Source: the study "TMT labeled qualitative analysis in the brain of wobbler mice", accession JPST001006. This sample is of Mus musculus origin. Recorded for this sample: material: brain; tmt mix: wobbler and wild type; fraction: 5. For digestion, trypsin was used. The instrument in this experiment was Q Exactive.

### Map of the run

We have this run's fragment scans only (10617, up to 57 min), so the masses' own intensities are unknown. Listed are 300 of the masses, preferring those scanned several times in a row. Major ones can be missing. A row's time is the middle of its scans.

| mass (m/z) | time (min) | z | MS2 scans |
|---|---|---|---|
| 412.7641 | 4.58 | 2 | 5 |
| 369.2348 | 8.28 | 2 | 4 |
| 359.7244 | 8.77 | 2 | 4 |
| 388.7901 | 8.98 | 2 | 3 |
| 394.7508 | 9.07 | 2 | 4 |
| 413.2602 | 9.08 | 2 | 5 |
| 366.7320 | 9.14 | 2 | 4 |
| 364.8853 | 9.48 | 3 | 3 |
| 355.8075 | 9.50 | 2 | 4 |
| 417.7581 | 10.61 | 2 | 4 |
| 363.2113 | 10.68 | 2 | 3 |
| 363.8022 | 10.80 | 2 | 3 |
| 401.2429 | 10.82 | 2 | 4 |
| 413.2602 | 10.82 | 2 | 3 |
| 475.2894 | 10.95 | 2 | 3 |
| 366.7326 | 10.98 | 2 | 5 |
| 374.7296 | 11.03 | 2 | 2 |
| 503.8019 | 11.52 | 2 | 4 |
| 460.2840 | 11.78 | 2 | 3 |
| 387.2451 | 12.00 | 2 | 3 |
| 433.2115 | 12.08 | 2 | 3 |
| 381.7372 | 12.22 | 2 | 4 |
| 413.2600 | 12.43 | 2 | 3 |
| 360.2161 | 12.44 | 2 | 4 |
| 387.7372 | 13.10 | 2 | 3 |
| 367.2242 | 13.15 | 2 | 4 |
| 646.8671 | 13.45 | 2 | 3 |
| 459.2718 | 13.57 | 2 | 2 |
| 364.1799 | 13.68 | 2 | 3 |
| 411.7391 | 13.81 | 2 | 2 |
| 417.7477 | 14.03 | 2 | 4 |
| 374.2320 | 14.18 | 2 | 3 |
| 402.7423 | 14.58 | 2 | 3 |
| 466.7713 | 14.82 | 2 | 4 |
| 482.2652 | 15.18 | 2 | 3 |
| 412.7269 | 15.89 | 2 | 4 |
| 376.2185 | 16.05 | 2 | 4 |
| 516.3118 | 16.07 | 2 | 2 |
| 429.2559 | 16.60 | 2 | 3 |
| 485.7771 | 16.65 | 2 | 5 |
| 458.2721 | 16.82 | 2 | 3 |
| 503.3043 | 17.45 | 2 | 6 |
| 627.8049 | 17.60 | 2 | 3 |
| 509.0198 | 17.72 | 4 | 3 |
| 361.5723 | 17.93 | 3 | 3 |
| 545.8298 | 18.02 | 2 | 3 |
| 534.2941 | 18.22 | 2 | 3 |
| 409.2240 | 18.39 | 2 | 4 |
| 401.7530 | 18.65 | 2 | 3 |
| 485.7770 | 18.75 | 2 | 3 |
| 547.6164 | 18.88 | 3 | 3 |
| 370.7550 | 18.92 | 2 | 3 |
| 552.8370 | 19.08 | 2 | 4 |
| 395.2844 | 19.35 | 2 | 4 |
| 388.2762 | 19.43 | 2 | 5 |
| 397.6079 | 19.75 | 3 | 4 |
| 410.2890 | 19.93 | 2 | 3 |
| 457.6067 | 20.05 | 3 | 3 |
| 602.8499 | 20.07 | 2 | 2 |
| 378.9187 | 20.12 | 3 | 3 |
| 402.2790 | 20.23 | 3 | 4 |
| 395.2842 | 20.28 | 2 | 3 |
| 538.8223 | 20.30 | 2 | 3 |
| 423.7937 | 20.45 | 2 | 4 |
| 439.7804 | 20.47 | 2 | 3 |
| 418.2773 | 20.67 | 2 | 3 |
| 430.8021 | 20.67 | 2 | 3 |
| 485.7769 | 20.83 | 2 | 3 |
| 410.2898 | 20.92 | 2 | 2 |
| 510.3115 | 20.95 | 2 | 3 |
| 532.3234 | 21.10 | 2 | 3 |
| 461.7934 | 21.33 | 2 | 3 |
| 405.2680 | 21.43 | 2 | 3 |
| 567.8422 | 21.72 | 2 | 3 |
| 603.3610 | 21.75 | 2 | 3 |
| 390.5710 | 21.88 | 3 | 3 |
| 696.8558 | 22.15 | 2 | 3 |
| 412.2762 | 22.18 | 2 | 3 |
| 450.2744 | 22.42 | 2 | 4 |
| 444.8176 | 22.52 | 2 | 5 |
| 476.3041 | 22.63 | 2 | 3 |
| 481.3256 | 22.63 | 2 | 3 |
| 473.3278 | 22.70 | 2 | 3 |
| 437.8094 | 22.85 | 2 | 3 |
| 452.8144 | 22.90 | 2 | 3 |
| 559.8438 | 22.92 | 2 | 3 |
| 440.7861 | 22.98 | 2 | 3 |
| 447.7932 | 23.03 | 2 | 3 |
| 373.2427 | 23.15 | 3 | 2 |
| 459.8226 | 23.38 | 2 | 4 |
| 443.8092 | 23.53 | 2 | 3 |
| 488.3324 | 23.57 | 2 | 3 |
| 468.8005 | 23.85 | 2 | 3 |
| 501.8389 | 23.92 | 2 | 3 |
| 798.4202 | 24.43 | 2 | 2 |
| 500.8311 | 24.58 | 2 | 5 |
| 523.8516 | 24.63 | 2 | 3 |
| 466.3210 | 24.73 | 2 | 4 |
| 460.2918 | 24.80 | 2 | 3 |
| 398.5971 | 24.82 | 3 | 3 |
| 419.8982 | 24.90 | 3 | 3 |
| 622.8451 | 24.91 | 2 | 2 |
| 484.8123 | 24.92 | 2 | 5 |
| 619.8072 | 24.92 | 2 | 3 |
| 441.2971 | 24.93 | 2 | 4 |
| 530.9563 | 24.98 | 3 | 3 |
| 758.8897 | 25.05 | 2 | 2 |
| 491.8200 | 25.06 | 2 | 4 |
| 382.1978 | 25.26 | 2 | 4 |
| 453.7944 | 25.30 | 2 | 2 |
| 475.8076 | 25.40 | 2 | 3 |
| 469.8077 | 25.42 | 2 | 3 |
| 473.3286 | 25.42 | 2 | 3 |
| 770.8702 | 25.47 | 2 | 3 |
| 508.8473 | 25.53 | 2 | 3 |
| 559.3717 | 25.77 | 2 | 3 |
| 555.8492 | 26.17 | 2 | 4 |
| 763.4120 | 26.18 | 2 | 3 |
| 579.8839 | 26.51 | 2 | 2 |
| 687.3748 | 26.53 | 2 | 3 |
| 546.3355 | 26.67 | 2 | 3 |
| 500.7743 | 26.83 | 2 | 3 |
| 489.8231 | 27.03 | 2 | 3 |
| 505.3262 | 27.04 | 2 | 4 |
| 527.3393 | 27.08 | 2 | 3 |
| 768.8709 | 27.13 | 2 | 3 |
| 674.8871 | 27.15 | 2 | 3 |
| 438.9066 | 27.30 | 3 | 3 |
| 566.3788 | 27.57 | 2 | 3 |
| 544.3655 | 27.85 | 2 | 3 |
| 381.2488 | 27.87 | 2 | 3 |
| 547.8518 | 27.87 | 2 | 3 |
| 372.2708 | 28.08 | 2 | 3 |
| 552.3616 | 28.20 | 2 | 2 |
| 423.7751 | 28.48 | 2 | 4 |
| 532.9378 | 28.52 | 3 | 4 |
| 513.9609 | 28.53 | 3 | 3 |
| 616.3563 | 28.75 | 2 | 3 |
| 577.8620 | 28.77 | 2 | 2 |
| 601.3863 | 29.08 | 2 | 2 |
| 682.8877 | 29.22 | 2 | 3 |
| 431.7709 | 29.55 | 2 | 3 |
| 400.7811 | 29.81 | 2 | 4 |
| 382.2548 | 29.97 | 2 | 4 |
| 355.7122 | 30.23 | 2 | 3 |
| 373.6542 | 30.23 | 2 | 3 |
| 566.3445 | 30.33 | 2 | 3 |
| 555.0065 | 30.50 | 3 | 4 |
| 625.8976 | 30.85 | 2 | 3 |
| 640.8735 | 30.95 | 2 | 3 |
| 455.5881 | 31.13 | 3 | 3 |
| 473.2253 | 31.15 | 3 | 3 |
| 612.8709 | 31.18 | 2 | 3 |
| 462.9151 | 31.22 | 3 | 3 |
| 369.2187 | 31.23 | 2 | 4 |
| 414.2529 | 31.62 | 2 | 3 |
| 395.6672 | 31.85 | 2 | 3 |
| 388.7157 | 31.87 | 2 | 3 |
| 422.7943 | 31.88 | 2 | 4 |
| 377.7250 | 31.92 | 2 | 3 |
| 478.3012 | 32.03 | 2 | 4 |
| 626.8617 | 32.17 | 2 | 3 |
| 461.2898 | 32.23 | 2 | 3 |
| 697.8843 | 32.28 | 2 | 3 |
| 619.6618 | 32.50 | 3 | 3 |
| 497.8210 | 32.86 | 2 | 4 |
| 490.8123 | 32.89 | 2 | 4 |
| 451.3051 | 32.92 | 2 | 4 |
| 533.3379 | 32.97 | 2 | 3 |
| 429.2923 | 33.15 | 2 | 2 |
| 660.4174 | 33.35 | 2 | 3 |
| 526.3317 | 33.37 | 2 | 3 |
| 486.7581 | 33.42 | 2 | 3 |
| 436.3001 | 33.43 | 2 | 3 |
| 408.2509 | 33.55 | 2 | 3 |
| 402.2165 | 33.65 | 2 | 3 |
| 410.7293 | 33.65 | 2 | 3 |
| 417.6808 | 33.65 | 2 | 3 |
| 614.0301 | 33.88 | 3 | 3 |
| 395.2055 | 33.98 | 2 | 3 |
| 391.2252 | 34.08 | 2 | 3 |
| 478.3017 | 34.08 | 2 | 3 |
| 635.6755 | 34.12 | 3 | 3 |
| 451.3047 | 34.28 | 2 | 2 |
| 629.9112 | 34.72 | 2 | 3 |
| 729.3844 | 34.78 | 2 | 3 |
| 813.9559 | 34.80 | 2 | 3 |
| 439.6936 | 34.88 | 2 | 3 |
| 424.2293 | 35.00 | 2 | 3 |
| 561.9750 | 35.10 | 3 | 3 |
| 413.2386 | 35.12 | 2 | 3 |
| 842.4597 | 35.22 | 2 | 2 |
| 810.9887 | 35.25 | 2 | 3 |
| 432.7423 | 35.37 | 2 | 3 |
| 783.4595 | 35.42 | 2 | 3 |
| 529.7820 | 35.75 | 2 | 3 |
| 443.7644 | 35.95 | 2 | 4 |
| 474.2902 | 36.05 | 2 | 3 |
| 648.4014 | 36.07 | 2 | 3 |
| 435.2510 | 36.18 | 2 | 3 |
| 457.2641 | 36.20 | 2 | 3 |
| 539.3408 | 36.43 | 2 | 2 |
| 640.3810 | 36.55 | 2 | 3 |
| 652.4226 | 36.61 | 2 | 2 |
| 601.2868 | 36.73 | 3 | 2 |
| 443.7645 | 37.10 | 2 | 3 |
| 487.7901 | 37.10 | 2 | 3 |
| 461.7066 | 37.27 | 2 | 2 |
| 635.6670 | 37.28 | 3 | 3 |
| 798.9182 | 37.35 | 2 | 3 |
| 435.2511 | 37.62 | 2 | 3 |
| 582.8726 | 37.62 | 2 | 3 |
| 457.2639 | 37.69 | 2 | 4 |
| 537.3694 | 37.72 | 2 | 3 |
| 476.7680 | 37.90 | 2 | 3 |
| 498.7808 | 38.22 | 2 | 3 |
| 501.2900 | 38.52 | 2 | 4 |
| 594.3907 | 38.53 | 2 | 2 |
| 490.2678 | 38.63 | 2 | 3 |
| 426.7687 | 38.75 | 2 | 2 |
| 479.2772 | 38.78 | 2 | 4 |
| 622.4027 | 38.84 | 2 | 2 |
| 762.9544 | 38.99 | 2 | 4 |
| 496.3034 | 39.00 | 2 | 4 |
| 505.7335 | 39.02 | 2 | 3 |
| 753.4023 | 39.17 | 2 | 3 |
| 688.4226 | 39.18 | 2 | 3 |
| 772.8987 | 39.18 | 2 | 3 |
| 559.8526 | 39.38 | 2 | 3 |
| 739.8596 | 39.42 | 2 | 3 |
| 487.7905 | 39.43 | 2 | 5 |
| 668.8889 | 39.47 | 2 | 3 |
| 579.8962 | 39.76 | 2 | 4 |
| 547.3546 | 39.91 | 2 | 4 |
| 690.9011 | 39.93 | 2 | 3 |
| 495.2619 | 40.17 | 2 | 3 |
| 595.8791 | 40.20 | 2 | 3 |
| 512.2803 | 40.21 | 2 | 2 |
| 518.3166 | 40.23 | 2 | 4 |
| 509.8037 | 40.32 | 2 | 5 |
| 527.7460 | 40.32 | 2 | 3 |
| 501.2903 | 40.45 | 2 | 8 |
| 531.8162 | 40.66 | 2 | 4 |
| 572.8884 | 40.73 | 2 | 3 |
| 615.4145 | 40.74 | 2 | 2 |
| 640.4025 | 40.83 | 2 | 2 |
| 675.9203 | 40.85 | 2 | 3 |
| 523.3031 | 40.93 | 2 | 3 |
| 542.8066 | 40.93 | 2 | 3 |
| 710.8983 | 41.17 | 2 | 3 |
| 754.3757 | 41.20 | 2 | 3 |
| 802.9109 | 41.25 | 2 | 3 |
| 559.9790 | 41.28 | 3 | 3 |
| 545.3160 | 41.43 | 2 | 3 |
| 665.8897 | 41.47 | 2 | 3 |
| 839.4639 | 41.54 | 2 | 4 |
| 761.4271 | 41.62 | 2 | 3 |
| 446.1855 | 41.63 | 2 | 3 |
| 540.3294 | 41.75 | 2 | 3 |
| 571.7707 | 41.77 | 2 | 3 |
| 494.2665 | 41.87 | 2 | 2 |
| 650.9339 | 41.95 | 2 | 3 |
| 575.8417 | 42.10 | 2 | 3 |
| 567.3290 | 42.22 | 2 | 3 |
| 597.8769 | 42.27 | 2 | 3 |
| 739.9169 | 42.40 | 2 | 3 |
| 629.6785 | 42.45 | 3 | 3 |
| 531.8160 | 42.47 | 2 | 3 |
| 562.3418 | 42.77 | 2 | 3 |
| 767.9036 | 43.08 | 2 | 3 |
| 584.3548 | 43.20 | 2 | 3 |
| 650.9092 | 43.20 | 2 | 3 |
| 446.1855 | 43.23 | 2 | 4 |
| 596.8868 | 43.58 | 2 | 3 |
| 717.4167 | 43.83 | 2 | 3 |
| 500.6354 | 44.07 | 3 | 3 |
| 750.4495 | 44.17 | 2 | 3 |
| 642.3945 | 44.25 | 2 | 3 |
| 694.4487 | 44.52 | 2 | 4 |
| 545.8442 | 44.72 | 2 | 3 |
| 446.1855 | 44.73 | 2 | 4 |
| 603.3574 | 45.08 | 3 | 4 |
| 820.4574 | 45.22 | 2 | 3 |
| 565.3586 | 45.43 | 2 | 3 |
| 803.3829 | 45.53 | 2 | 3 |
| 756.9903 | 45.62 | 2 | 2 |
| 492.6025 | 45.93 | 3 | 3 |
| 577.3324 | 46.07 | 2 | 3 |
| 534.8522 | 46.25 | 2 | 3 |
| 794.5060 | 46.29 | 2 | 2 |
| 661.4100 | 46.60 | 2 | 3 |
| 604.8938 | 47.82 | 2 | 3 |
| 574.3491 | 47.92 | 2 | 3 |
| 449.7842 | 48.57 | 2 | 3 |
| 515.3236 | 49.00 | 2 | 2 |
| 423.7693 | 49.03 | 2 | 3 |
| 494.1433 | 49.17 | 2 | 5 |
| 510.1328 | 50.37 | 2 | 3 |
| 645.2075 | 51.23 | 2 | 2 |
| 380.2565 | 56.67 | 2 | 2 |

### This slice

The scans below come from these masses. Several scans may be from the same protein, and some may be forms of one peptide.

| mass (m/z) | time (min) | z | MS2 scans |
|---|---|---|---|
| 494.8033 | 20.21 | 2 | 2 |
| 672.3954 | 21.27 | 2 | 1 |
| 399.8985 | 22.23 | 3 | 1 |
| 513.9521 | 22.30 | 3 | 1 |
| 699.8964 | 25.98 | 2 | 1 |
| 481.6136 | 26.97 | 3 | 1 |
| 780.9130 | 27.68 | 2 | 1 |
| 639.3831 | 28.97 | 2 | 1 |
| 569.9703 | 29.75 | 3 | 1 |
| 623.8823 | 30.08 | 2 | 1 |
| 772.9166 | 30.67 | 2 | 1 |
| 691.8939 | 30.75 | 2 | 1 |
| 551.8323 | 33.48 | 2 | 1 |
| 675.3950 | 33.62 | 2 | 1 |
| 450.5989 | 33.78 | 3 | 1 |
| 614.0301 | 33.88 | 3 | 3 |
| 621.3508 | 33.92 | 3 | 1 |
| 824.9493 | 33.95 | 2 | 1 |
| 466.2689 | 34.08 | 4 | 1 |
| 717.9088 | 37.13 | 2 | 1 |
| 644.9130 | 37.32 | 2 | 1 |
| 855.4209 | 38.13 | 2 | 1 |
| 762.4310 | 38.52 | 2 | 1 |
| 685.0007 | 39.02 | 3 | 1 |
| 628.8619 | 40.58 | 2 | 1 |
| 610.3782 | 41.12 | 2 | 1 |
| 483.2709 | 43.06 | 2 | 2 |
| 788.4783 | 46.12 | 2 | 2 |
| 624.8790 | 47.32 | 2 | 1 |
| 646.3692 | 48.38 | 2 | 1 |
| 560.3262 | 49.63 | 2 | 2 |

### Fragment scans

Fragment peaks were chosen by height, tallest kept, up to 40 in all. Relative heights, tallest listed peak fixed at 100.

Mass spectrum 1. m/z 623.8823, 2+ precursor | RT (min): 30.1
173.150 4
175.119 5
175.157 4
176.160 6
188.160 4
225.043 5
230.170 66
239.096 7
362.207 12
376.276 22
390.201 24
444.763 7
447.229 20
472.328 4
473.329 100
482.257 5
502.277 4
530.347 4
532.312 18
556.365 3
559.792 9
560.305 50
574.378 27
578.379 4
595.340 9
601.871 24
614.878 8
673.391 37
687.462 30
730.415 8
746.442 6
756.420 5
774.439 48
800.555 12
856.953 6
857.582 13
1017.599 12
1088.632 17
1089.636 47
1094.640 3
ID: [TMT6plex]-C[Carbamidomethyl]GILTPK[TMT6plex]
Confidence: 0.99
Peak assignments: 376.276 [y1 +K[TMT6plex]]; 473.329 [y2 +P]; 574.378 [y3 +T]; 687.462 [y4 +L]; 390.201 [b1 +[TMT6plex]-C[Carbamidomethyl]]; 560.305 [b3 +GI]; 673.391 [b4 +L]; 774.439 [b5 +T]; 556.365 [y3-18]; 362.207 [a1]; 532.312 [a3]; 746.442 [a5]; 614.878 [parent-18^2]; 230.170 [whole tag]

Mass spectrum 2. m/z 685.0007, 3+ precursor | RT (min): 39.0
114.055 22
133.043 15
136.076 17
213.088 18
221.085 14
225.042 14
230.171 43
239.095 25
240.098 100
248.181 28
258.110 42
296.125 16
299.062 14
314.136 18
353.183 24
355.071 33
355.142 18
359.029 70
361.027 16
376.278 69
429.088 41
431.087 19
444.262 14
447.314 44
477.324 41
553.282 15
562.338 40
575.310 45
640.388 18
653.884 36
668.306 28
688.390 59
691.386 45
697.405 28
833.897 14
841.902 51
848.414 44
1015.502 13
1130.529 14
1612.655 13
ID: [Acetyl]-AGSLPPC[Carbamidomethyl]VVDC[Carbamidomethyl]GTGYTK[TMT6plex]
Confidence: 0.99
Peak assignments: 376.278 [y1 +K[TMT6plex]]; 477.324 [y2 +T]; 640.388 [y3 +Y]; 697.405 [y4 +G]; 1015.502 [y7 +C[Carbamidomethyl]GT]; 1130.529 [y8 +D]; 841.902 [y13^2]; 114.055 [b1 +[Acetyl]-A]; 258.110 [b3 +GS]; 240.098 [b3-18]; 353.183 [b4-18]; 355.142 [internal-PPC[Carbamidomethyl]]; 553.282 [internal-PPC[Carbamidomethyl]VV]; 668.306 [internal-PPC[Carbamidomethyl]VVD]; 133.043 [C(cam) immonium]; 136.076 [Y immonium]; 230.171 [whole tag]
Likely co-fragmented peptide: [TMT6plex]-DVMIC[Carbamidomethyl]PDTSLEDAK[TMT6plex]/3 at m/z 684.68, with 447.314 [y2]; 562.338 [y3]; 575.310 [b3]; 688.390 [b4]; 691.386 [y4]

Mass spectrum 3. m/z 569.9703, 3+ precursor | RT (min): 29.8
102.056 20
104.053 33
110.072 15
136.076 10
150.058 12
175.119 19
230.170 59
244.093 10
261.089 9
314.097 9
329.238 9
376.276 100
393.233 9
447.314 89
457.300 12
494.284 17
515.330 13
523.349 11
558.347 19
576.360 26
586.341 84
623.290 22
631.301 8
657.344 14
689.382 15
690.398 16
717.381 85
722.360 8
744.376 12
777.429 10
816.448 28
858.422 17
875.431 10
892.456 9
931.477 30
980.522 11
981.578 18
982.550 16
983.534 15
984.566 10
ID: [TMT6plex]-VQEMVDSNEAK[TMT6plex]
Confidence: 0.99
Peak assignments: 376.276 [y1 +K[TMT6plex]]; 447.314 [y2 +A]; 576.360 [y3 +E]; 690.398 [y4 +N]; 777.429 [y5 +S]; 892.456 [y6 +D]; 329.238 [b1 +[TMT6plex]-V]; 457.300 [b2 +Q]; 586.341 [b3 +E]; 717.381 [b4 +M]; 816.448 [b5 +V]; 931.477 [b6 +D]; 875.431 [y6-17]; 558.347 [a3]; 689.382 [a4]; 244.093 [internal-NE]; 261.089 [internal-EM]; 102.056 [E immonium]; 104.053 [M immonium]; 230.170 [whole tag]

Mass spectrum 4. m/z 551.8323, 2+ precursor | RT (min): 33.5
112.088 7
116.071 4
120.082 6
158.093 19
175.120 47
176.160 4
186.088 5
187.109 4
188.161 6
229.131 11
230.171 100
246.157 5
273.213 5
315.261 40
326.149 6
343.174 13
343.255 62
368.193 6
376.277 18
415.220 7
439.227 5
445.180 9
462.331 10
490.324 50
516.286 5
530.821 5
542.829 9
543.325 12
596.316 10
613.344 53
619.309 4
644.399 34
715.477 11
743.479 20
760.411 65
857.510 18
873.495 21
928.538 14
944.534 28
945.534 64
ID: [TMT6plex]-IFPGVNAR
Confidence: 0.99
Peak assignments: 175.120 [y1 +R]; 246.157 [y2 +A]; 516.286 [y5 +GVN]; 613.344 [y6 +P]; 760.411 [y7 +F]; 343.255 [b1 +[TMT6plex]-I]; 490.324 [b2 +F]; 644.399 [b4 +PG]; 857.510 [b6 +VN]; 158.093 [y1-17]; 229.131 [y2-17]; 343.174 [y3-17]; 596.316 [y6-17]; 315.261 [a1]; 462.331 [a2]; 542.829 [parent-18^2]; 543.325 [parent-17^2]; 186.088 [internal-NA]; 368.193 [internal-PGVN]; 112.088 [R-17 immonium]; 120.082 [F immonium]; 230.171 [whole tag]

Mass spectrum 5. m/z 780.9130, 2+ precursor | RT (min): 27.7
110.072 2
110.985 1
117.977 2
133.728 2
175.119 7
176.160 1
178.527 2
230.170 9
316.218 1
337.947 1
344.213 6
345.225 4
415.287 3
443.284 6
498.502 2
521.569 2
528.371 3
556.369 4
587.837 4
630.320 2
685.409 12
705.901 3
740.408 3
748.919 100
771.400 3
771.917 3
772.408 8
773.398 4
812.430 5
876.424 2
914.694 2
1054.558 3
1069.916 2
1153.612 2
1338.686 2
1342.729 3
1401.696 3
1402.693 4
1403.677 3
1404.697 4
ID: [TMT6plex]-NVIEPM[Oxidation]ASEGLR
Confidence: 0.99
Peak assignments: 175.119 [y1 +R]; 345.225 [y3 +GL]; 876.424 [y8]; 344.213 [b1 +[TMT6plex]-N]; 443.284 [b2 +V]; 556.369 [b3 +I]; 685.409 [b4 +E]; 812.430 [y8-64]; 1054.558 [y10-64]; 316.218 [a1]; 415.287 [a2]; 528.371 [a3]; 748.919 [parent-64^2]; 771.917 [parent-18^2]; 772.408 [parent-17^2]; 230.170 [whole tag]

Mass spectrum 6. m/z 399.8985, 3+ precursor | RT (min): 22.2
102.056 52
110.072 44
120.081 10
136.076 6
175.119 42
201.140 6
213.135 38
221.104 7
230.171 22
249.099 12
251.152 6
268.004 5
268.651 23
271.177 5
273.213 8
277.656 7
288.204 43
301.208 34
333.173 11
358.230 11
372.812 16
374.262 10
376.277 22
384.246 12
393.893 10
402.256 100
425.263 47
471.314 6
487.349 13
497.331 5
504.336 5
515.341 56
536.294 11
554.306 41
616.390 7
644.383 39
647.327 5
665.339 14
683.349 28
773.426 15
ID: [TMT6plex]-ATLEEHLR
Confidence: 0.99
Peak assignments: 175.119 [y1 +R]; 288.204 [y2 +L]; 425.263 [y3 +H]; 213.135 [y3^2]; 554.306 [y4 +E]; 277.656 [y4^2]; 683.349 [y5 +E]; 301.208 [b1 +[TMT6plex]-A]; 402.256 [b2 +T]; 515.341 [b3 +L]; 644.383 [b4 +E]; 773.426 [b5 +E]; 271.177 [y2-17]; 536.294 [y4-18]; 268.651 [y4-18^2]; 665.339 [y5-18]; 333.173 [y5-18^2]; 384.246 [b2-18]; 497.331 [b3-18]; 273.213 [a1]; 374.262 [a2]; 487.349 [a3]; 616.390 [a4]; 393.893 [parent-18^3]; 251.152 [internal-HL]; 102.056 [E immonium]; 110.072 [H immonium]; 230.171 [whole tag]

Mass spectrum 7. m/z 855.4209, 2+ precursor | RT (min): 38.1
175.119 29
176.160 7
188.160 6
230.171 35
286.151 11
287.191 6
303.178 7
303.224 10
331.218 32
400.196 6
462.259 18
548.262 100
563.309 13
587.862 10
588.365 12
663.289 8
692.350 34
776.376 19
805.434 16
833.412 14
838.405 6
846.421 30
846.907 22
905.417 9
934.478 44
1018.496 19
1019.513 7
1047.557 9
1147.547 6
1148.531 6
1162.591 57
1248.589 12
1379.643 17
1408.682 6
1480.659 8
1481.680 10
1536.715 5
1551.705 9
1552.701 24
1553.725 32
ID: [TMT6plex]-TMTELEIDMNQR
Confidence: 0.99
Peak assignments: 175.119 [y1 +R]; 303.178 [y2 +Q]; 548.262 [y4 +MN]; 663.289 [y5 +D]; 776.376 [y6 +I]; 905.417 [y7 +E]; 1018.496 [y8 +L]; 1147.547 [y9 +E]; 1248.589 [y10 +T]; 1379.643 [y11 +M]; 331.218 [b1 +[TMT6plex]-T]; 462.259 [b2 +M]; 563.309 [b3 +T]; 692.350 [b4 +E]; 805.434 [b5 +L]; 934.478 [b6 +E]; 1047.557 [b7 +I]; 1162.591 [b8 +D]; 286.151 [y2-17]; 400.196 [y3-17]; 303.224 [a1]; 846.421 [parent-18^2]; 846.907 [parent-17^2]; 230.171 [whole tag]

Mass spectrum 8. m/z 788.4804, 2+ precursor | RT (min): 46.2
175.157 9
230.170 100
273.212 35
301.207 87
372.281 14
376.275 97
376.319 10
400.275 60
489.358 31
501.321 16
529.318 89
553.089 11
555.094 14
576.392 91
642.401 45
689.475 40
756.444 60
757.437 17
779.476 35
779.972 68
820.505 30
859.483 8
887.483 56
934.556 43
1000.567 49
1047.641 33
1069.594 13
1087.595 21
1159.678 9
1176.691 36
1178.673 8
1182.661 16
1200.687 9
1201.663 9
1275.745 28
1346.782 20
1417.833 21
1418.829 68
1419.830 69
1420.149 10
ID: [TMT6plex]-AVELNMISLK[TMT6plex]
Confidence: 0.99
Peak assignments: 376.275 [y1 +K[TMT6plex]]; 489.358 [y2 +L]; 576.392 [y3 +S]; 689.475 [y4 +I]; 934.556 [y6 +NM]; 1047.641 [y7 +L]; 1176.691 [y8 +E]; 1275.745 [y9 +V]; 301.207 [b1 +[TMT6plex]-A]; 400.275 [b2 +V]; 529.318 [b3 +E]; 642.401 [b4 +L]; 756.444 [b5 +N]; 887.483 [b6 +M]; 1000.567 [b7 +I]; 1087.595 [b8 +S]; 1200.687 [b9 +L]; 1069.594 [b8-18]; 273.212 [a1]; 372.281 [a2]; 501.321 [a3]; 779.476 [parent-18^2]; 779.972 [parent-17^2]; 230.170 [whole tag]

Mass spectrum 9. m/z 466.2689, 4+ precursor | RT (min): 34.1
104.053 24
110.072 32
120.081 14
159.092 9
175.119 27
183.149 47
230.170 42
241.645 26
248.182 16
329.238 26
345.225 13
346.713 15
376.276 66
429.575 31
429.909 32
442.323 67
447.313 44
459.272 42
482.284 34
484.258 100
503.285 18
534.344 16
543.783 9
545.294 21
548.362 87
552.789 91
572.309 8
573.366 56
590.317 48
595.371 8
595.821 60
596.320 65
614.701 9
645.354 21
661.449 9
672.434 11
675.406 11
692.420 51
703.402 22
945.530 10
ID: no reliable match

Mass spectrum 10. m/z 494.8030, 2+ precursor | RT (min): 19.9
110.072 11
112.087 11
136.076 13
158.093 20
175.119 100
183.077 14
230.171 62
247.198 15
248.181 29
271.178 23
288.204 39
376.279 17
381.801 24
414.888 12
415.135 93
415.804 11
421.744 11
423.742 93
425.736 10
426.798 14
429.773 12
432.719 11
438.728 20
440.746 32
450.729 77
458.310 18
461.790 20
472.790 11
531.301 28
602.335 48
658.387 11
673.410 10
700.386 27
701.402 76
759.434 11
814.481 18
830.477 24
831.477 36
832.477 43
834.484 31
ID: [TMT6plex]-TAEAVIR
Confidence: 0.98
Peak assignments: 175.119 [y1 +R]; 288.204 [y2 +I]; 458.310 [y4 +AV]; 658.387 [y6 +AE]; 531.301 [b3 +[TMT6plex]-TAE]; 602.335 [b4 +A]; 701.402 [b5 +V]; 814.481 [b6 +I]; 158.093 [y1-17]; 271.178 [y2-17]; 673.410 [a5]; 112.087 [R-17 immonium]; 230.171 [whole tag]

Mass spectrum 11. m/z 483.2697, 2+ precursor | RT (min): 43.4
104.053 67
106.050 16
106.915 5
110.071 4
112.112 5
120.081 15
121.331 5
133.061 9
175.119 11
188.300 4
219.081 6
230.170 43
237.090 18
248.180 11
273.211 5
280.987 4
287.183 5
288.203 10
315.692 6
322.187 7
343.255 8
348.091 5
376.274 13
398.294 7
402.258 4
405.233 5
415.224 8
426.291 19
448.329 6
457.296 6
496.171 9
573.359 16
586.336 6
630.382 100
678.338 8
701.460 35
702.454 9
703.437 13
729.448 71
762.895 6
ID: [TMT6plex]-PVFGVMS
Confidence: 0.98
Peak assignments: 106.050 [y1 +S]; 237.090 [y2 +M]; 426.291 [b2 +[TMT6plex]-PV]; 573.359 [b3 +F]; 630.382 [b4 +G]; 729.448 [b5 +V]; 219.081 [y2-18]; 398.294 [a2]; 701.460 [a5]; 104.053 [M immonium]; 120.081 [F immonium]; 230.170 [whole tag]

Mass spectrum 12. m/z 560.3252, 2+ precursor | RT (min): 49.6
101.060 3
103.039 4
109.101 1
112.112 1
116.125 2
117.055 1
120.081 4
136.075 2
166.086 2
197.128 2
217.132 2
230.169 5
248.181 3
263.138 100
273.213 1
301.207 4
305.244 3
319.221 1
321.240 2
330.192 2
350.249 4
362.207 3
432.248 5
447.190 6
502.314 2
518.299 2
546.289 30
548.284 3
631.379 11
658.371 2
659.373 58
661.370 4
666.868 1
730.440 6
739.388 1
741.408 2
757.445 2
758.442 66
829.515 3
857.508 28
ID: [TMT6plex]-AMNIVVPF
Confidence: 0.99
Peak assignments: 166.086 [y1 +F]; 263.138 [y2 +P]; 362.207 [y3 +V]; 301.207 [b1 +[TMT6plex]-A]; 432.248 [b2 +M]; 546.289 [b3 +N]; 659.373 [b4 +I]; 758.442 [b5 +V]; 857.508 [b6 +V]; 741.408 [b5-17]; 273.213 [a1]; 518.299 [a3]; 631.379 [a4]; 829.515 [a6]; 197.128 [internal-VP]; 120.081 [F immonium]; 230.169 [whole tag]

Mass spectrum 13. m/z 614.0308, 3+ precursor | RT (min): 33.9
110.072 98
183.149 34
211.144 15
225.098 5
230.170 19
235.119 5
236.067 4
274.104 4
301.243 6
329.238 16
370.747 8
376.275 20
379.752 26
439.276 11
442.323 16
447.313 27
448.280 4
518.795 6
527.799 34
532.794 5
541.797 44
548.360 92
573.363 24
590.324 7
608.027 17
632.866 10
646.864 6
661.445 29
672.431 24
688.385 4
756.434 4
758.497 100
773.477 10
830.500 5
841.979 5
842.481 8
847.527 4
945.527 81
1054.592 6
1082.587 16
ID: [TMT6plex]-VIMVTGDHPITAK[TMT6plex]
Confidence: 0.99
Peak assignments: 376.275 [y1 +K[TMT6plex]]; 447.313 [y2 +A]; 548.360 [y3 +T]; 661.445 [y4 +I]; 758.497 [y5 +P]; 379.752 [y5^2]; 448.280 [y6^2 +H]; 329.238 [b1 +[TMT6plex]-V]; 442.323 [b2 +I]; 573.363 [b3 +M]; 672.431 [b4 +V]; 773.477 [b5 +T]; 830.500 [b6 +G]; 945.527 [b7 +D]; 1082.587 [b8 +H]; 541.797 [b8^2]; 590.324 [b9^2 +P]; 646.864 [b10^2 +I]; 370.747 [y5-18^2]; 439.276 [y6-18^2]; 532.794 [b8-18^2]; 688.385 [b11-18^2]; 301.243 [a1]; 1054.592 [a8]; 608.027 [parent-18^3]; 183.149 [internal-PI-28]; 211.144 [internal-PI]; 235.119 [internal-HP]; 274.104 [internal-TGD]; 110.072 [H immonium]; 230.170 [whole tag]

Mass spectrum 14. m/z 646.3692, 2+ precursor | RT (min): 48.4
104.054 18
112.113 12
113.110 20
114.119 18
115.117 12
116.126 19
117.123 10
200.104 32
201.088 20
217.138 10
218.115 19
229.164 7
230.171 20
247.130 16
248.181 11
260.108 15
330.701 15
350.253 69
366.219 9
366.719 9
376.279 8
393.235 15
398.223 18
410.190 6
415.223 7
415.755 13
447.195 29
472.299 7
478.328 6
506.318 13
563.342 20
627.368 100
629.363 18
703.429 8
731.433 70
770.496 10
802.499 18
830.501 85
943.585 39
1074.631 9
ID: [TMT6plex]-YLGPAVLMQA
Confidence: 0.99
Peak assignments: 218.115 [y2 +QA]; 393.235 [b1 +[TMT6plex]-Y]; 506.318 [b2 +L]; 563.342 [b3 +G]; 731.433 [b5 +PA]; 830.501 [b6 +V]; 943.585 [b7 +L]; 1074.631 [b8 +M]; 200.104 [y2-18]; 201.088 [y2-17]; 478.328 [a2]; 104.054 [M immonium]; 230.171 [whole tag]

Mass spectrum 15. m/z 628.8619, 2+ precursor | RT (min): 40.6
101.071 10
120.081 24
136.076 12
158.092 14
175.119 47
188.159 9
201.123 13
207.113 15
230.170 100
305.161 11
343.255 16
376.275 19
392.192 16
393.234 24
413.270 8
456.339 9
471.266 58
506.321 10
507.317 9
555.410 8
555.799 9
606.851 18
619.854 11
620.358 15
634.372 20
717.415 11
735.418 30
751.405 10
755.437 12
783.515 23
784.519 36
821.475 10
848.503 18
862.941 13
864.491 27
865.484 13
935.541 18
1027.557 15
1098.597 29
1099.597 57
ID: [TMT6plex]-YLQTLSFR
Confidence: 0.99
Peak assignments: 175.119 [y1 +R]; 751.405 [y6]; 864.491 [y7 +L]; 393.234 [b1 +[TMT6plex]-Y]; 506.321 [b2 +L]; 634.372 [b3 +Q]; 735.418 [b4 +T]; 848.503 [b5 +L]; 935.541 [b6 +S]; 158.092 [y1-17]; 305.161 [y2-17]; 392.192 [y3-17]; 717.415 [b4-18]; 619.854 [parent-18^2]; 620.358 [parent-17^2]; 101.071 [Q immonium]; 120.081 [F immonium]; 136.076 [Y immonium]; 230.170 [whole tag]

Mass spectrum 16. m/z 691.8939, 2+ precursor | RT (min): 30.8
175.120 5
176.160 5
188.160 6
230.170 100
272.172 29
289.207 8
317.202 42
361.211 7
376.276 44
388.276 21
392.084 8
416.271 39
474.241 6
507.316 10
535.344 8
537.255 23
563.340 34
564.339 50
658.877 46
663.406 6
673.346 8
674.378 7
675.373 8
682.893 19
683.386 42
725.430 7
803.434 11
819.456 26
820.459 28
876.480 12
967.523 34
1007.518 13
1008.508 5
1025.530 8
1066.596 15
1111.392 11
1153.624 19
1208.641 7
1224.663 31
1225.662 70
ID: [TMT6plex]-SVFQQGMK[TMT6plex]
Confidence: 0.99
Peak assignments: 376.276 [y1 +K[TMT6plex]]; 507.316 [y2 +M]; 564.339 [y3 +G]; 820.459 [y5 +QQ]; 967.523 [y6 +F]; 1066.596 [y7 +V]; 317.202 [b1 +[TMT6plex]-S]; 416.271 [b2 +V]; 563.340 [b3 +F]; 819.456 [b5 +QQ]; 876.480 [b6 +G]; 1007.518 [b7 +M]; 675.373 [y4-17]; 803.434 [y5-17]; 674.378 [b4-17]; 289.207 [a1]; 388.276 [a2]; 535.344 [a3]; 682.893 [parent-18^2]; 683.386 [parent-17^2]; 230.170 [whole tag]

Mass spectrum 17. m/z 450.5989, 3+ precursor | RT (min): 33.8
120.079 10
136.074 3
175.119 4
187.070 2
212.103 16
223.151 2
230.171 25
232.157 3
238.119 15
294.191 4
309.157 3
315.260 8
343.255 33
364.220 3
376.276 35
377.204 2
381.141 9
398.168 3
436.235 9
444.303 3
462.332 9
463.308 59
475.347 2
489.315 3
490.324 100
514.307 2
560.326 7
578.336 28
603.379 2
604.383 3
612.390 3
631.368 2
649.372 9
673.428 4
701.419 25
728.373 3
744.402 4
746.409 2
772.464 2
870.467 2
ID: [TMT6plex]-LFPNADSK[TMT6plex]
Confidence: 0.99
Peak assignments: 376.276 [y1 +K[TMT6plex]]; 463.308 [y2 +S]; 232.157 [y2^2]; 578.336 [y3 +D]; 649.372 [y4 +A]; 343.255 [b1 +[TMT6plex]-L]; 490.324 [b2 +F]; 701.419 [b4 +PN]; 772.464 [b5 +A]; 223.151 [y2-18^2]; 560.326 [y3-18]; 631.368 [y4-18]; 315.260 [a1]; 462.332 [a2]; 673.428 [a4]; 187.070 [internal-AD]; 212.103 [internal-PN]; 398.168 [internal-PNAD]; 120.079 [F immonium]; 230.171 [whole tag]

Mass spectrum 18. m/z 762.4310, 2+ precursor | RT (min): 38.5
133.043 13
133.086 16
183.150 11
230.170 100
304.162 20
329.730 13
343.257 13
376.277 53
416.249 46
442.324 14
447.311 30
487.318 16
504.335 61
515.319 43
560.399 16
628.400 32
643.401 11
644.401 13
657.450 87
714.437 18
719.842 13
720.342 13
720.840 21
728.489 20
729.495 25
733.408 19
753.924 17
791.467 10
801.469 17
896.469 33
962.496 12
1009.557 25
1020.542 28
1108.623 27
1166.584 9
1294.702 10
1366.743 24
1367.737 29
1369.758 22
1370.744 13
ID: [TMT6plex]-WVIYNDQK[TMT6plex]
Confidence: 0.99
Peak assignments: 376.277 [y1 +K[TMT6plex]]; 504.335 [y2 +Q]; 733.408 [y4 +ND]; 896.469 [y5 +Y]; 1009.557 [y6 +I]; 1108.623 [y7 +V]; 416.249 [b1 +[TMT6plex]-W]; 515.319 [b2 +V]; 628.400 [b3 +I]; 791.467 [b4 +Y]; 1020.542 [b6 +ND]; 487.318 [a2]; 753.924 [parent-17^2]; 230.170 [whole tag]

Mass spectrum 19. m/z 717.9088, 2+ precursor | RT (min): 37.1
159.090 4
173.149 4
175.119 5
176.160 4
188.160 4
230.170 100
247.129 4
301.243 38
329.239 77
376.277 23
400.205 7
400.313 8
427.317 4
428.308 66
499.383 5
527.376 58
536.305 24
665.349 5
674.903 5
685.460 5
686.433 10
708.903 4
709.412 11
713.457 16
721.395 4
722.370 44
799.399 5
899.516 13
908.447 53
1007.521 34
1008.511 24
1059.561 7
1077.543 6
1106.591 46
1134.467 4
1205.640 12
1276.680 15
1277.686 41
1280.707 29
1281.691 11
ID: [TMT6plex]-VVVWGEC[Carbamidomethyl]K[TMT6plex]
Confidence: 0.99
Peak assignments: 376.277 [y1 +K[TMT6plex]]; 536.305 [y2 +C[Carbamidomethyl]]; 665.349 [y3 +E]; 722.370 [y4 +G]; 908.447 [y5 +W]; 1007.521 [y6 +V]; 1106.591 [y7 +V]; 329.239 [b1 +[TMT6plex]-V]; 428.308 [b2 +V]; 527.376 [b3 +V]; 713.457 [b4 +W]; 899.516 [b6 +GE]; 1059.561 [b7 +C[Carbamidomethyl]]; 301.243 [a1]; 400.313 [a2]; 499.383 [a3]; 685.460 [a4]; 708.903 [parent-18^2]; 709.412 [parent-17^2]; 159.090 [W immonium]; 230.170 [whole tag]

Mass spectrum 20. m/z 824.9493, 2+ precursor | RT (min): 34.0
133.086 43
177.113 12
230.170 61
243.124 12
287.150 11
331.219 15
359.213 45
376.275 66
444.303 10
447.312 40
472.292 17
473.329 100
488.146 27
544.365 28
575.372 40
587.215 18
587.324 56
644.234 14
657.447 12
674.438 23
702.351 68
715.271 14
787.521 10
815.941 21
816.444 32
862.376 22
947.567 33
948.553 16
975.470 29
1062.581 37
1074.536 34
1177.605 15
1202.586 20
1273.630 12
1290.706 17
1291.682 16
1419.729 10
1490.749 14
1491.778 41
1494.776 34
ID: [TMT6plex]-EIDDC[Carbamidomethyl]LVQAK[TMT6plex]
Confidence: 0.99
Peak assignments: 376.275 [y1 +K[TMT6plex]]; 447.312 [y2 +A]; 575.372 [y3 +Q]; 674.438 [y4 +V]; 787.521 [y5 +L]; 947.567 [y6 +C[Carbamidomethyl]]; 1062.581 [y7 +D]; 1177.605 [y8 +D]; 1290.706 [y9 +I]; 359.213 [b1 +[TMT6plex]-E]; 472.292 [b2 +I]; 587.324 [b3 +D]; 702.351 [b4 +D]; 862.376 [b5 +C[Carbamidomethyl]]; 975.470 [b6 +L]; 1074.536 [b7 +V]; 1202.586 [b8 +Q]; 1273.630 [b9 +A]; 331.219 [a1]; 444.303 [a2]; 815.941 [parent-18^2]; 816.444 [parent-17^2]; 230.170 [whole tag]

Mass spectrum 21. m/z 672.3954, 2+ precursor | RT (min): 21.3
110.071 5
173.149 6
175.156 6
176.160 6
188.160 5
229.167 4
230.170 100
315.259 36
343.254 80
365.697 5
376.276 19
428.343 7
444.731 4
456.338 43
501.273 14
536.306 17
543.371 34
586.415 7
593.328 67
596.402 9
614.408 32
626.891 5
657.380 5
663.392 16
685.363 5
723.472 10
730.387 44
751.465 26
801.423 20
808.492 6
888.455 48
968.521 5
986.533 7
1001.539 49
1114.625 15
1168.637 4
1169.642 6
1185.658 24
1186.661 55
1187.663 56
ID: [TMT6plex]-IISAHGC[Carbamidomethyl]K[TMT6plex]
Confidence: 0.99
Peak assignments: 376.276 [y1 +K[TMT6plex]]; 536.306 [y2 +C[Carbamidomethyl]]; 593.328 [y3 +G]; 730.387 [y4 +H]; 365.697 [y4^2]; 801.423 [y5 +A]; 888.455 [y6 +S]; 444.731 [y6^2]; 1001.539 [y7 +I]; 501.273 [y7^2]; 343.254 [b1 +[TMT6plex]-I]; 456.338 [b2 +I]; 543.371 [b3 +S]; 614.408 [b4 +A]; 751.465 [b5 +H]; 808.492 [b6 +G]; 968.521 [b7 +C[Carbamidomethyl]]; 596.402 [b4-18]; 315.259 [a1]; 428.343 [a2]; 586.415 [a4]; 723.472 [a5]; 663.392 [parent-18^2]; 110.071 [H immonium]; 230.170 [whole tag]

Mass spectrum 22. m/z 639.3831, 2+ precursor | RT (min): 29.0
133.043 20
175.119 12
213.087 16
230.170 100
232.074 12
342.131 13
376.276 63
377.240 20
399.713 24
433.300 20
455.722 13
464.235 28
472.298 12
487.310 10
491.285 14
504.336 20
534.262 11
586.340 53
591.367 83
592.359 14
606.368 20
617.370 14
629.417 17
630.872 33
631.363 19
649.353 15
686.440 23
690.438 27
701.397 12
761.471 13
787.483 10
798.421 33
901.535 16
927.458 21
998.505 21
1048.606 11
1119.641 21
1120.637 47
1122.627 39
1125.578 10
ID: [TMT6plex]-FNTGPVGK[TMT6plex]
Confidence: 0.99
Peak assignments: 376.276 [y1 +K[TMT6plex]]; 433.300 [y2 +G]; 629.417 [y4 +PV]; 686.440 [y5 +G]; 787.483 [y6 +T]; 901.535 [y7 +N]; 377.240 [b1 +[TMT6plex]-F]; 491.285 [b2 +N]; 649.353 [b4 +TG]; 630.872 [parent-17^2]; 230.170 [whole tag]

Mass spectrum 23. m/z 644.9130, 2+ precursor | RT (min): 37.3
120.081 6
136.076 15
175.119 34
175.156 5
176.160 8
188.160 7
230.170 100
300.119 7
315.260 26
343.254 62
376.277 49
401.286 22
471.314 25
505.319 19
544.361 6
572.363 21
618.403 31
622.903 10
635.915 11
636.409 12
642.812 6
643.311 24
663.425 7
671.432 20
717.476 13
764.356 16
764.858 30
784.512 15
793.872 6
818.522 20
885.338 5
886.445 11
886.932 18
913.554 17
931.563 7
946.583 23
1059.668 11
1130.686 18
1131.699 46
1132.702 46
ID: [TMT6plex]-LQTVLEK[TMT6plex]
Confidence: 0.99
Peak assignments: 376.277 [y1 +K[TMT6plex]]; 505.319 [y2 +E]; 618.403 [y3 +L]; 717.476 [y4 +V]; 818.522 [y5 +T]; 946.583 [y6 +Q]; 343.254 [b1 +[TMT6plex]-L]; 471.314 [b2 +Q]; 572.363 [b3 +T]; 671.432 [b4 +V]; 784.512 [b5 +L]; 913.554 [b6 +E]; 315.260 [a1]; 544.361 [a3]; 635.915 [parent-18^2]; 636.409 [parent-17^2]; 230.170 [whole tag]

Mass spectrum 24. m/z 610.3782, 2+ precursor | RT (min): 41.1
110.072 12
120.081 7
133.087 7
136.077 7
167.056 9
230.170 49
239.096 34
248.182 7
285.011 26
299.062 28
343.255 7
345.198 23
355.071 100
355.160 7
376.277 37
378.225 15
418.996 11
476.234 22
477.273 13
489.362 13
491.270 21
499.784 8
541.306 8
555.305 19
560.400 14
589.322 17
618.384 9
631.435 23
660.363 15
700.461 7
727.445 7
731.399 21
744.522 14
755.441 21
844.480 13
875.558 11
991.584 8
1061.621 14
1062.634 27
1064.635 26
ID: [TMT6plex]-DMLAALK[TMT6plex]
Confidence: 0.99
Peak assignments: 376.277 [y1 +K[TMT6plex]]; 489.362 [y2 +L]; 560.400 [y3 +A]; 631.435 [y4 +A]; 744.522 [y5 +L]; 875.558 [y6 +M]; 345.198 [b1 +[TMT6plex]-D]; 476.234 [b2 +M]; 589.322 [b3 +L]; 660.363 [b4 +A]; 731.399 [b5 +A]; 844.480 [b6 +L]; 230.170 [whole tag]

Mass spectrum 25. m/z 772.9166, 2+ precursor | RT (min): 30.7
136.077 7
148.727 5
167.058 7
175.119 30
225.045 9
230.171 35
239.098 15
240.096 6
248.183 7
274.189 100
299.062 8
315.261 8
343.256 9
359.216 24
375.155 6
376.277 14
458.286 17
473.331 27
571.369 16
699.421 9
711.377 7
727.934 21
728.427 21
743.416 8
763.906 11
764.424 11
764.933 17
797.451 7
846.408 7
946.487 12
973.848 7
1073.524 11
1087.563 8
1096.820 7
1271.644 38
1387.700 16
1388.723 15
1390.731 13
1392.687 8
ID: [TMT6plex]-EVIQSC[Carbamidomethyl]PIDVR
Confidence: 0.99
Peak assignments: 175.119 [y1 +R]; 274.189 [y2 +V]; 846.408 [y7]; 1087.563 [y9 +IQ]; 359.216 [b1 +[TMT6plex]-E]; 458.286 [b2 +V]; 571.369 [b3 +I]; 699.421 [b4 +Q]; 946.487 [b6 +SC[Carbamidomethyl]]; 1271.644 [b9 +PID]; 763.906 [parent-18^2]; 230.171 [whole tag]

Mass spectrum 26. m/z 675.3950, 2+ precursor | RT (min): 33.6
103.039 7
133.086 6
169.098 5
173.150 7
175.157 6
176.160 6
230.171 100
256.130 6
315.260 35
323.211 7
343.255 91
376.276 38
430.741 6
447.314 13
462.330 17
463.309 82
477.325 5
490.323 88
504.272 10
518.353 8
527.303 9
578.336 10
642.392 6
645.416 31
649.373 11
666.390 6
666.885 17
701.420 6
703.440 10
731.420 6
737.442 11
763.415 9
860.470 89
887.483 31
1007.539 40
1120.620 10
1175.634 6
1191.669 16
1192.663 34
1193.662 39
The same neutral mass as scan 17, at another charge and at about the same time. Recurring here: that scan's b1, b2, b4, y1, y2, y3 and y4.
ID: [TMT6plex]-LFPNADSK[TMT6plex]
Confidence: 0.99
Peak assignments: 376.276 [y1 +K[TMT6plex]]; 463.309 [y2 +S]; 578.336 [y3 +D]; 649.373 [y4 +A]; 763.415 [y5 +N]; 860.470 [y6 +P]; 430.741 [y6^2]; 1007.539 [y7 +F]; 504.272 [y7^2]; 343.255 [b1 +[TMT6plex]-L]; 490.323 [b2 +F]; 701.420 [b4 +PN]; 887.483 [b6 +AD]; 315.260 [a1]; 462.330 [a2]; 666.390 [parent-18^2]; 666.885 [parent-17^2]; 230.171 [whole tag]

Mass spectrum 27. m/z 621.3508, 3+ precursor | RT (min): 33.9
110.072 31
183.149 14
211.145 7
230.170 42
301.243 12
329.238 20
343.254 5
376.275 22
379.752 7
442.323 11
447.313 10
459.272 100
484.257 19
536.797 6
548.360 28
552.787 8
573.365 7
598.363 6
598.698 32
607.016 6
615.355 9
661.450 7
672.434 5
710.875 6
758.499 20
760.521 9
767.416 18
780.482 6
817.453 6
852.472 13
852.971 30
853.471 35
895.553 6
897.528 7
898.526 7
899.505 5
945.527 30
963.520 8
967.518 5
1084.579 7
Against scan 13, the neutral mass is about 21.96 Da heavier. Shared peaks include scan 13's b3, b4, y1, y2, y3, y4, y5 and y5^2. Shifted by that mass, divided by the ion's charge: scan 13's b8^2 to 552.787.
ID: [TMT6plex]-VIMVTGDHPITAK[TMT6plex] with a sodium ion in place of a proton (+21.982 Da); the site is not settled
Confidence: 0.90
Peak assignments: 376.275 [y1 +K[TMT6plex]]; 447.313 [y2 +A]; 548.360 [y3 +T]; 661.450 [y4 +I]; 758.499 [y5 +P]; 379.752 [y5^2]; 895.553 [y6 +H]; 710.875 [y11^2]; 767.416 [y12^2 +I]; 329.238 [b1 +[TMT6plex]-V]; 442.323 [b2 +I]; 573.365 [b3 +M]; 672.434 [b4 +V]; 967.518 [b7 +TGD[Cation:Na]]; 552.787 [b8^2 +H]; 301.243 [a1]; 615.355 [parent-18^3]; 110.072 [H immonium]; 230.170 [whole tag]

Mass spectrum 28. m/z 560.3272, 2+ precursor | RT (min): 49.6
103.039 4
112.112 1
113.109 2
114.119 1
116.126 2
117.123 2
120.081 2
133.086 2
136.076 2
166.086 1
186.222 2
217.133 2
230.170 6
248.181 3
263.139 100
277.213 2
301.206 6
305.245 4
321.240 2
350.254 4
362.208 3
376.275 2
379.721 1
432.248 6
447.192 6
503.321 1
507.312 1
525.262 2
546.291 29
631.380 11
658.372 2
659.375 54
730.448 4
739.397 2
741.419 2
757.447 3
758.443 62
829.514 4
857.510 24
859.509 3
Same precursor as scan 12 and at about the same time. Recurring here: scan 12's b2, b3, b4, b5, b6, y1, y2 and y3.
ID: [TMT6plex]-AMNIVVPF
Confidence: 0.99
Peak assignments: 166.086 [y1 +F]; 263.139 [y2 +P]; 362.208 [y3 +V]; 301.206 [b1 +[TMT6plex]-A]; 432.248 [b2 +M]; 546.291 [b3 +N]; 659.375 [b4 +I]; 758.443 [b5 +V]; 857.510 [b6 +V]; 741.419 [b5-17]; 631.380 [a4]; 730.448 [a5]; 829.514 [a6]; 120.081 [F immonium]; 230.170 [whole tag]

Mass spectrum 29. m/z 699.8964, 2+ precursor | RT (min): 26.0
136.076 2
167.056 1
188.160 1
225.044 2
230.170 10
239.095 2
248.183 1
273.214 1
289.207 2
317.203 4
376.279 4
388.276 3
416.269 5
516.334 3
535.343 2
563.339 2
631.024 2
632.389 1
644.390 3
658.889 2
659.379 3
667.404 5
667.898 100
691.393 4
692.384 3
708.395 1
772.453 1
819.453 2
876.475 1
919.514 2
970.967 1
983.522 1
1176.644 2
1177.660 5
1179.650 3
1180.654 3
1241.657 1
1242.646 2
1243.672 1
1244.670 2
Compared with scan 16, this peptide measures about 16.00 Da heavier. Shared peaks include scan 16's b1, b2, b3, b5, b6 and y1. Moved by the same mass: scan 16's y6 to 983.522.
ID: [TMT6plex]-SVFQQGM[Oxidation]K[TMT6plex]
Confidence: 0.99
Peak assignments: 376.279 [y1 +K[TMT6plex]]; 708.395 [y4 +QGM[Oxidation]]; 983.522 [y6 +FQ]; 317.203 [b1 +[TMT6plex]-S]; 416.269 [b2 +V]; 563.339 [b3 +F]; 691.393 [b4 +Q]; 819.453 [b5 +Q]; 876.475 [b6 +G]; 516.334 [y3-64]; 644.390 [y4-64]; 772.453 [y5-64]; 919.514 [y6-64]; 289.207 [a1]; 388.276 [a2]; 535.343 [a3]; 667.898 [parent-64^2]; 230.170 [whole tag]

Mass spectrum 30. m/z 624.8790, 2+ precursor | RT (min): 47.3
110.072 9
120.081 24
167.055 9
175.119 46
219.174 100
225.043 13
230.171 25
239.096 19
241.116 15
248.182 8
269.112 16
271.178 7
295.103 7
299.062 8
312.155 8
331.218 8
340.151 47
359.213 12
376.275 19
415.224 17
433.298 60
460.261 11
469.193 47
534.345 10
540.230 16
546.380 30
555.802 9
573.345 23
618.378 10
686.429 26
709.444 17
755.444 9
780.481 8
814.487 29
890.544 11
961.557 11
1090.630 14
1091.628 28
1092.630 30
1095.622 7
ID: [TMT6plex]-ETLIQFLR
Confidence: 0.99
Peak assignments: 175.119 [y1 +R]; 890.544 [y7]; 359.213 [b1 +[TMT6plex]-E]; 460.261 [b2 +T]; 573.345 [b3 +L]; 686.429 [b4 +I]; 814.487 [b5 +Q]; 961.557 [b6 +F]; 271.178 [y2-17]; 331.218 [a1]; 120.081 [F immonium]; 230.171 [whole tag]

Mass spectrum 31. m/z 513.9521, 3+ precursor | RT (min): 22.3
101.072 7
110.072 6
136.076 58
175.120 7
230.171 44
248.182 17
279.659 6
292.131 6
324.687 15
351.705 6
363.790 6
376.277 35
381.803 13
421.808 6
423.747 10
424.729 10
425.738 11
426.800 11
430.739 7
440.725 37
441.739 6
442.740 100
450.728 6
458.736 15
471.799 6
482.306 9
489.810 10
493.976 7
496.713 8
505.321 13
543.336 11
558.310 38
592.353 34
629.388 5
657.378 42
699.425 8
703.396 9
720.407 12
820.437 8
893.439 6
ID: [TMT6plex]-EAQVYQSEK[TMT6plex]
Confidence: 0.99
Peak assignments: 376.277 [y1 +K[TMT6plex]]; 505.321 [y2 +E]; 592.353 [y3 +S]; 720.407 [y4 +Q]; 558.310 [b3 +[TMT6plex]-EAQ]; 657.378 [b4 +V]; 820.437 [b5 +Y]; 351.705 [y4-18^2]; 629.388 [a4]; 101.072 [Q immonium]; 136.076 [Y immonium]; 230.171 [whole tag]

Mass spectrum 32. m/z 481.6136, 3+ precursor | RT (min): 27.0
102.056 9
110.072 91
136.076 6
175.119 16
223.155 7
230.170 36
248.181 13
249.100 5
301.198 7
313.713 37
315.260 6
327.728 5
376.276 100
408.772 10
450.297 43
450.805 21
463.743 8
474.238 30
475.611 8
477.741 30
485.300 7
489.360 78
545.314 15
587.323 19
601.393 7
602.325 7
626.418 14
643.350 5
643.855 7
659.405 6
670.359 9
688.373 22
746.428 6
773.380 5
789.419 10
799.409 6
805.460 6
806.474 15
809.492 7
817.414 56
ID: [TMT6plex]-EDLTEHIK[TMT6plex]
Confidence: 0.99
Peak assignments: 376.276 [y1 +K[TMT6plex]]; 489.360 [y2 +I]; 626.418 [y3 +H]; 313.713 [y3^2]; 485.300 [y6^2 +LTE]; 474.238 [b2 +[TMT6plex]-ED]; 587.323 [b3 +L]; 688.373 [b4 +T]; 817.414 [b5 +E]; 477.741 [b6^2 +H]; 670.359 [b4-18]; 799.409 [b5-18]; 789.419 [a5]; 475.611 [parent-18^3]; 102.056 [E immonium]; 110.072 [H immonium]; 230.170 [whole tag]

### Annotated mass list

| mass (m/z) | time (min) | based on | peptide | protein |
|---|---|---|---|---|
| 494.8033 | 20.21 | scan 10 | [TMT6plex]-TAEAVIR | Cep170 |
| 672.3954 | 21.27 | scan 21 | [TMT6plex]-IISAHGC[Carbamidomethyl]K[TMT6plex] | Atp1a3 |
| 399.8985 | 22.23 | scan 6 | [TMT6plex]-ATLEEHLR | Cep170 |
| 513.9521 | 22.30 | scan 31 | [TMT6plex]-EAQVYQSEK[TMT6plex] | Cep170 |
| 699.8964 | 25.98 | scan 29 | [TMT6plex]-SVFQQGM[Oxidation]K[TMT6plex] | Atp1a3 (or a close relative) |
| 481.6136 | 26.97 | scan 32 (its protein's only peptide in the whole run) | [TMT6plex]-EDLTEHIK[TMT6plex] | Mia2 (rests on one peptide) |
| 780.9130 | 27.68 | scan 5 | [TMT6plex]-NVIEPM[Oxidation]ASEGLR | Atp2b4 |
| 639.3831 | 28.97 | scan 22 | [TMT6plex]-FNTGPVGK[TMT6plex] | Prpf8 |
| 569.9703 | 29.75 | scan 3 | [TMT6plex]-VQEMVDSNEAK[TMT6plex] | Gapvd1 |
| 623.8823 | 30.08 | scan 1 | [TMT6plex]-C[Carbamidomethyl]GILTPK[TMT6plex] | Atp2b4 |
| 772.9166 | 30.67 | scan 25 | [TMT6plex]-EVIQSC[Carbamidomethyl]PIDVR | Actr3b |
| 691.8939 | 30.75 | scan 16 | [TMT6plex]-SVFQQGMK[TMT6plex] | Atp1a3 (or a close relative) |
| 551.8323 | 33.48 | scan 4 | [TMT6plex]-IFPGVNAR | Atg7 |
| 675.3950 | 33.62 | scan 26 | [TMT6plex]-LFPNADSK[TMT6plex] | Mapk1 |
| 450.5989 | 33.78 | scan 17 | [TMT6plex]-LFPNADSK[TMT6plex] | Mapk1 |
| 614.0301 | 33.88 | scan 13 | [TMT6plex]-VIMVTGDHPITAK[TMT6plex] | Atp1a3 (or a close relative) |
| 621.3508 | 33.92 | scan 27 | [TMT6plex]-VIMVTGDHPITAK[TMT6plex] plus a sodium ion in place of a proton (+21.982 Da), site not determined | Atp1a3 (or a close relative) |
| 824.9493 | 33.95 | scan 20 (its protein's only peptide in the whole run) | [TMT6plex]-EIDDC[Carbamidomethyl]LVQAK[TMT6plex] | Reep1 (rests on one peptide) |
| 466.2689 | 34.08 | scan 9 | unlabelled | - |
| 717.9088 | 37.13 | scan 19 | [TMT6plex]-VVVWGEC[Carbamidomethyl]K[TMT6plex] | Elp2 |
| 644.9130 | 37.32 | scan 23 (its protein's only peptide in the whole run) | [TMT6plex]-LQTVLEK[TMT6plex] | Parva (rests on one peptide) |
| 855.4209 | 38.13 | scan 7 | [TMT6plex]-TMTELEIDMNQR | Usp5 |
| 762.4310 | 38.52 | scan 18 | [TMT6plex]-WVIYNDQK[TMT6plex] | Usp5 |
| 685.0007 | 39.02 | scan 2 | [Acetyl]-AGSLPPC[Carbamidomethyl]VVDC[Carbamidomethyl]GTGYTK[TMT6plex] | Actr3b |
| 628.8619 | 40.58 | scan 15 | [TMT6plex]-YLQTLSFR | Elp2 |
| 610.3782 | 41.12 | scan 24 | [TMT6plex]-DMLAALK[TMT6plex] | Frmd4a |
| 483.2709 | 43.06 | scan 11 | [TMT6plex]-PVFGVMS | Actr3b (or a close relative) |
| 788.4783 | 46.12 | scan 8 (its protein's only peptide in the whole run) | [TMT6plex]-AVELNMISLK[TMT6plex] | Psat1 (rests on one peptide) |
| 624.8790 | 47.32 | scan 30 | [TMT6plex]-ETLIQFLR | Ubr4 |
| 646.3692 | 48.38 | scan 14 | [TMT6plex]-YLGPAVLMQA | Sdhb |
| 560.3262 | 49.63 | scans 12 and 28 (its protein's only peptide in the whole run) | [TMT6plex]-AMNIVVPF | Abcb7 (rests on one peptide) |

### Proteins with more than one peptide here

- Scans 1 and 5: 2 peptides of Plasma membrane calcium-transporting ATPase 4 (Atp2b4, Q6Q477). These scans cover residues 626-637 and 711-717 of its 1205 residues.
- Scans 2, 11 and 25: 3 peptides of Actin-related protein 3B (Actr3b, Q641P0). These scans cover residues 2-18, 302-312 and 412-418 of its 418 residues. 1 of the peptides could also come from a close relative.
- Scans 6, 10 and 31: 3 peptides of Centrosomal protein of 170 kDa (Cep170, Q6A065). These scans cover residues 393-400, 676-684 and 1170-1176 of its 1588 residues.
- Scans 7 and 18: 2 peptides of Ubiquitin carboxyl-terminal hydrolase 5 (Usp5, P56399). These scans cover residues 292-303 and 829-836 of its 858 residues.
- Scans 13, 16, 21, 27 and 29: 3 peptides of Sodium/potassium-transporting ATPase subunit alpha-3 (Atp1a3, Q6PIC6). These scans cover residues 195-202, 603-615 and 933-940 of its 1013 residues. 2 of the peptides could also come from a close relative.
- Scans 15 and 19: 2 peptides of Elongator complex protein 2 (Elp2, Q91WG4). These scans cover residues 151-158 and 693-700 of its 831 residues.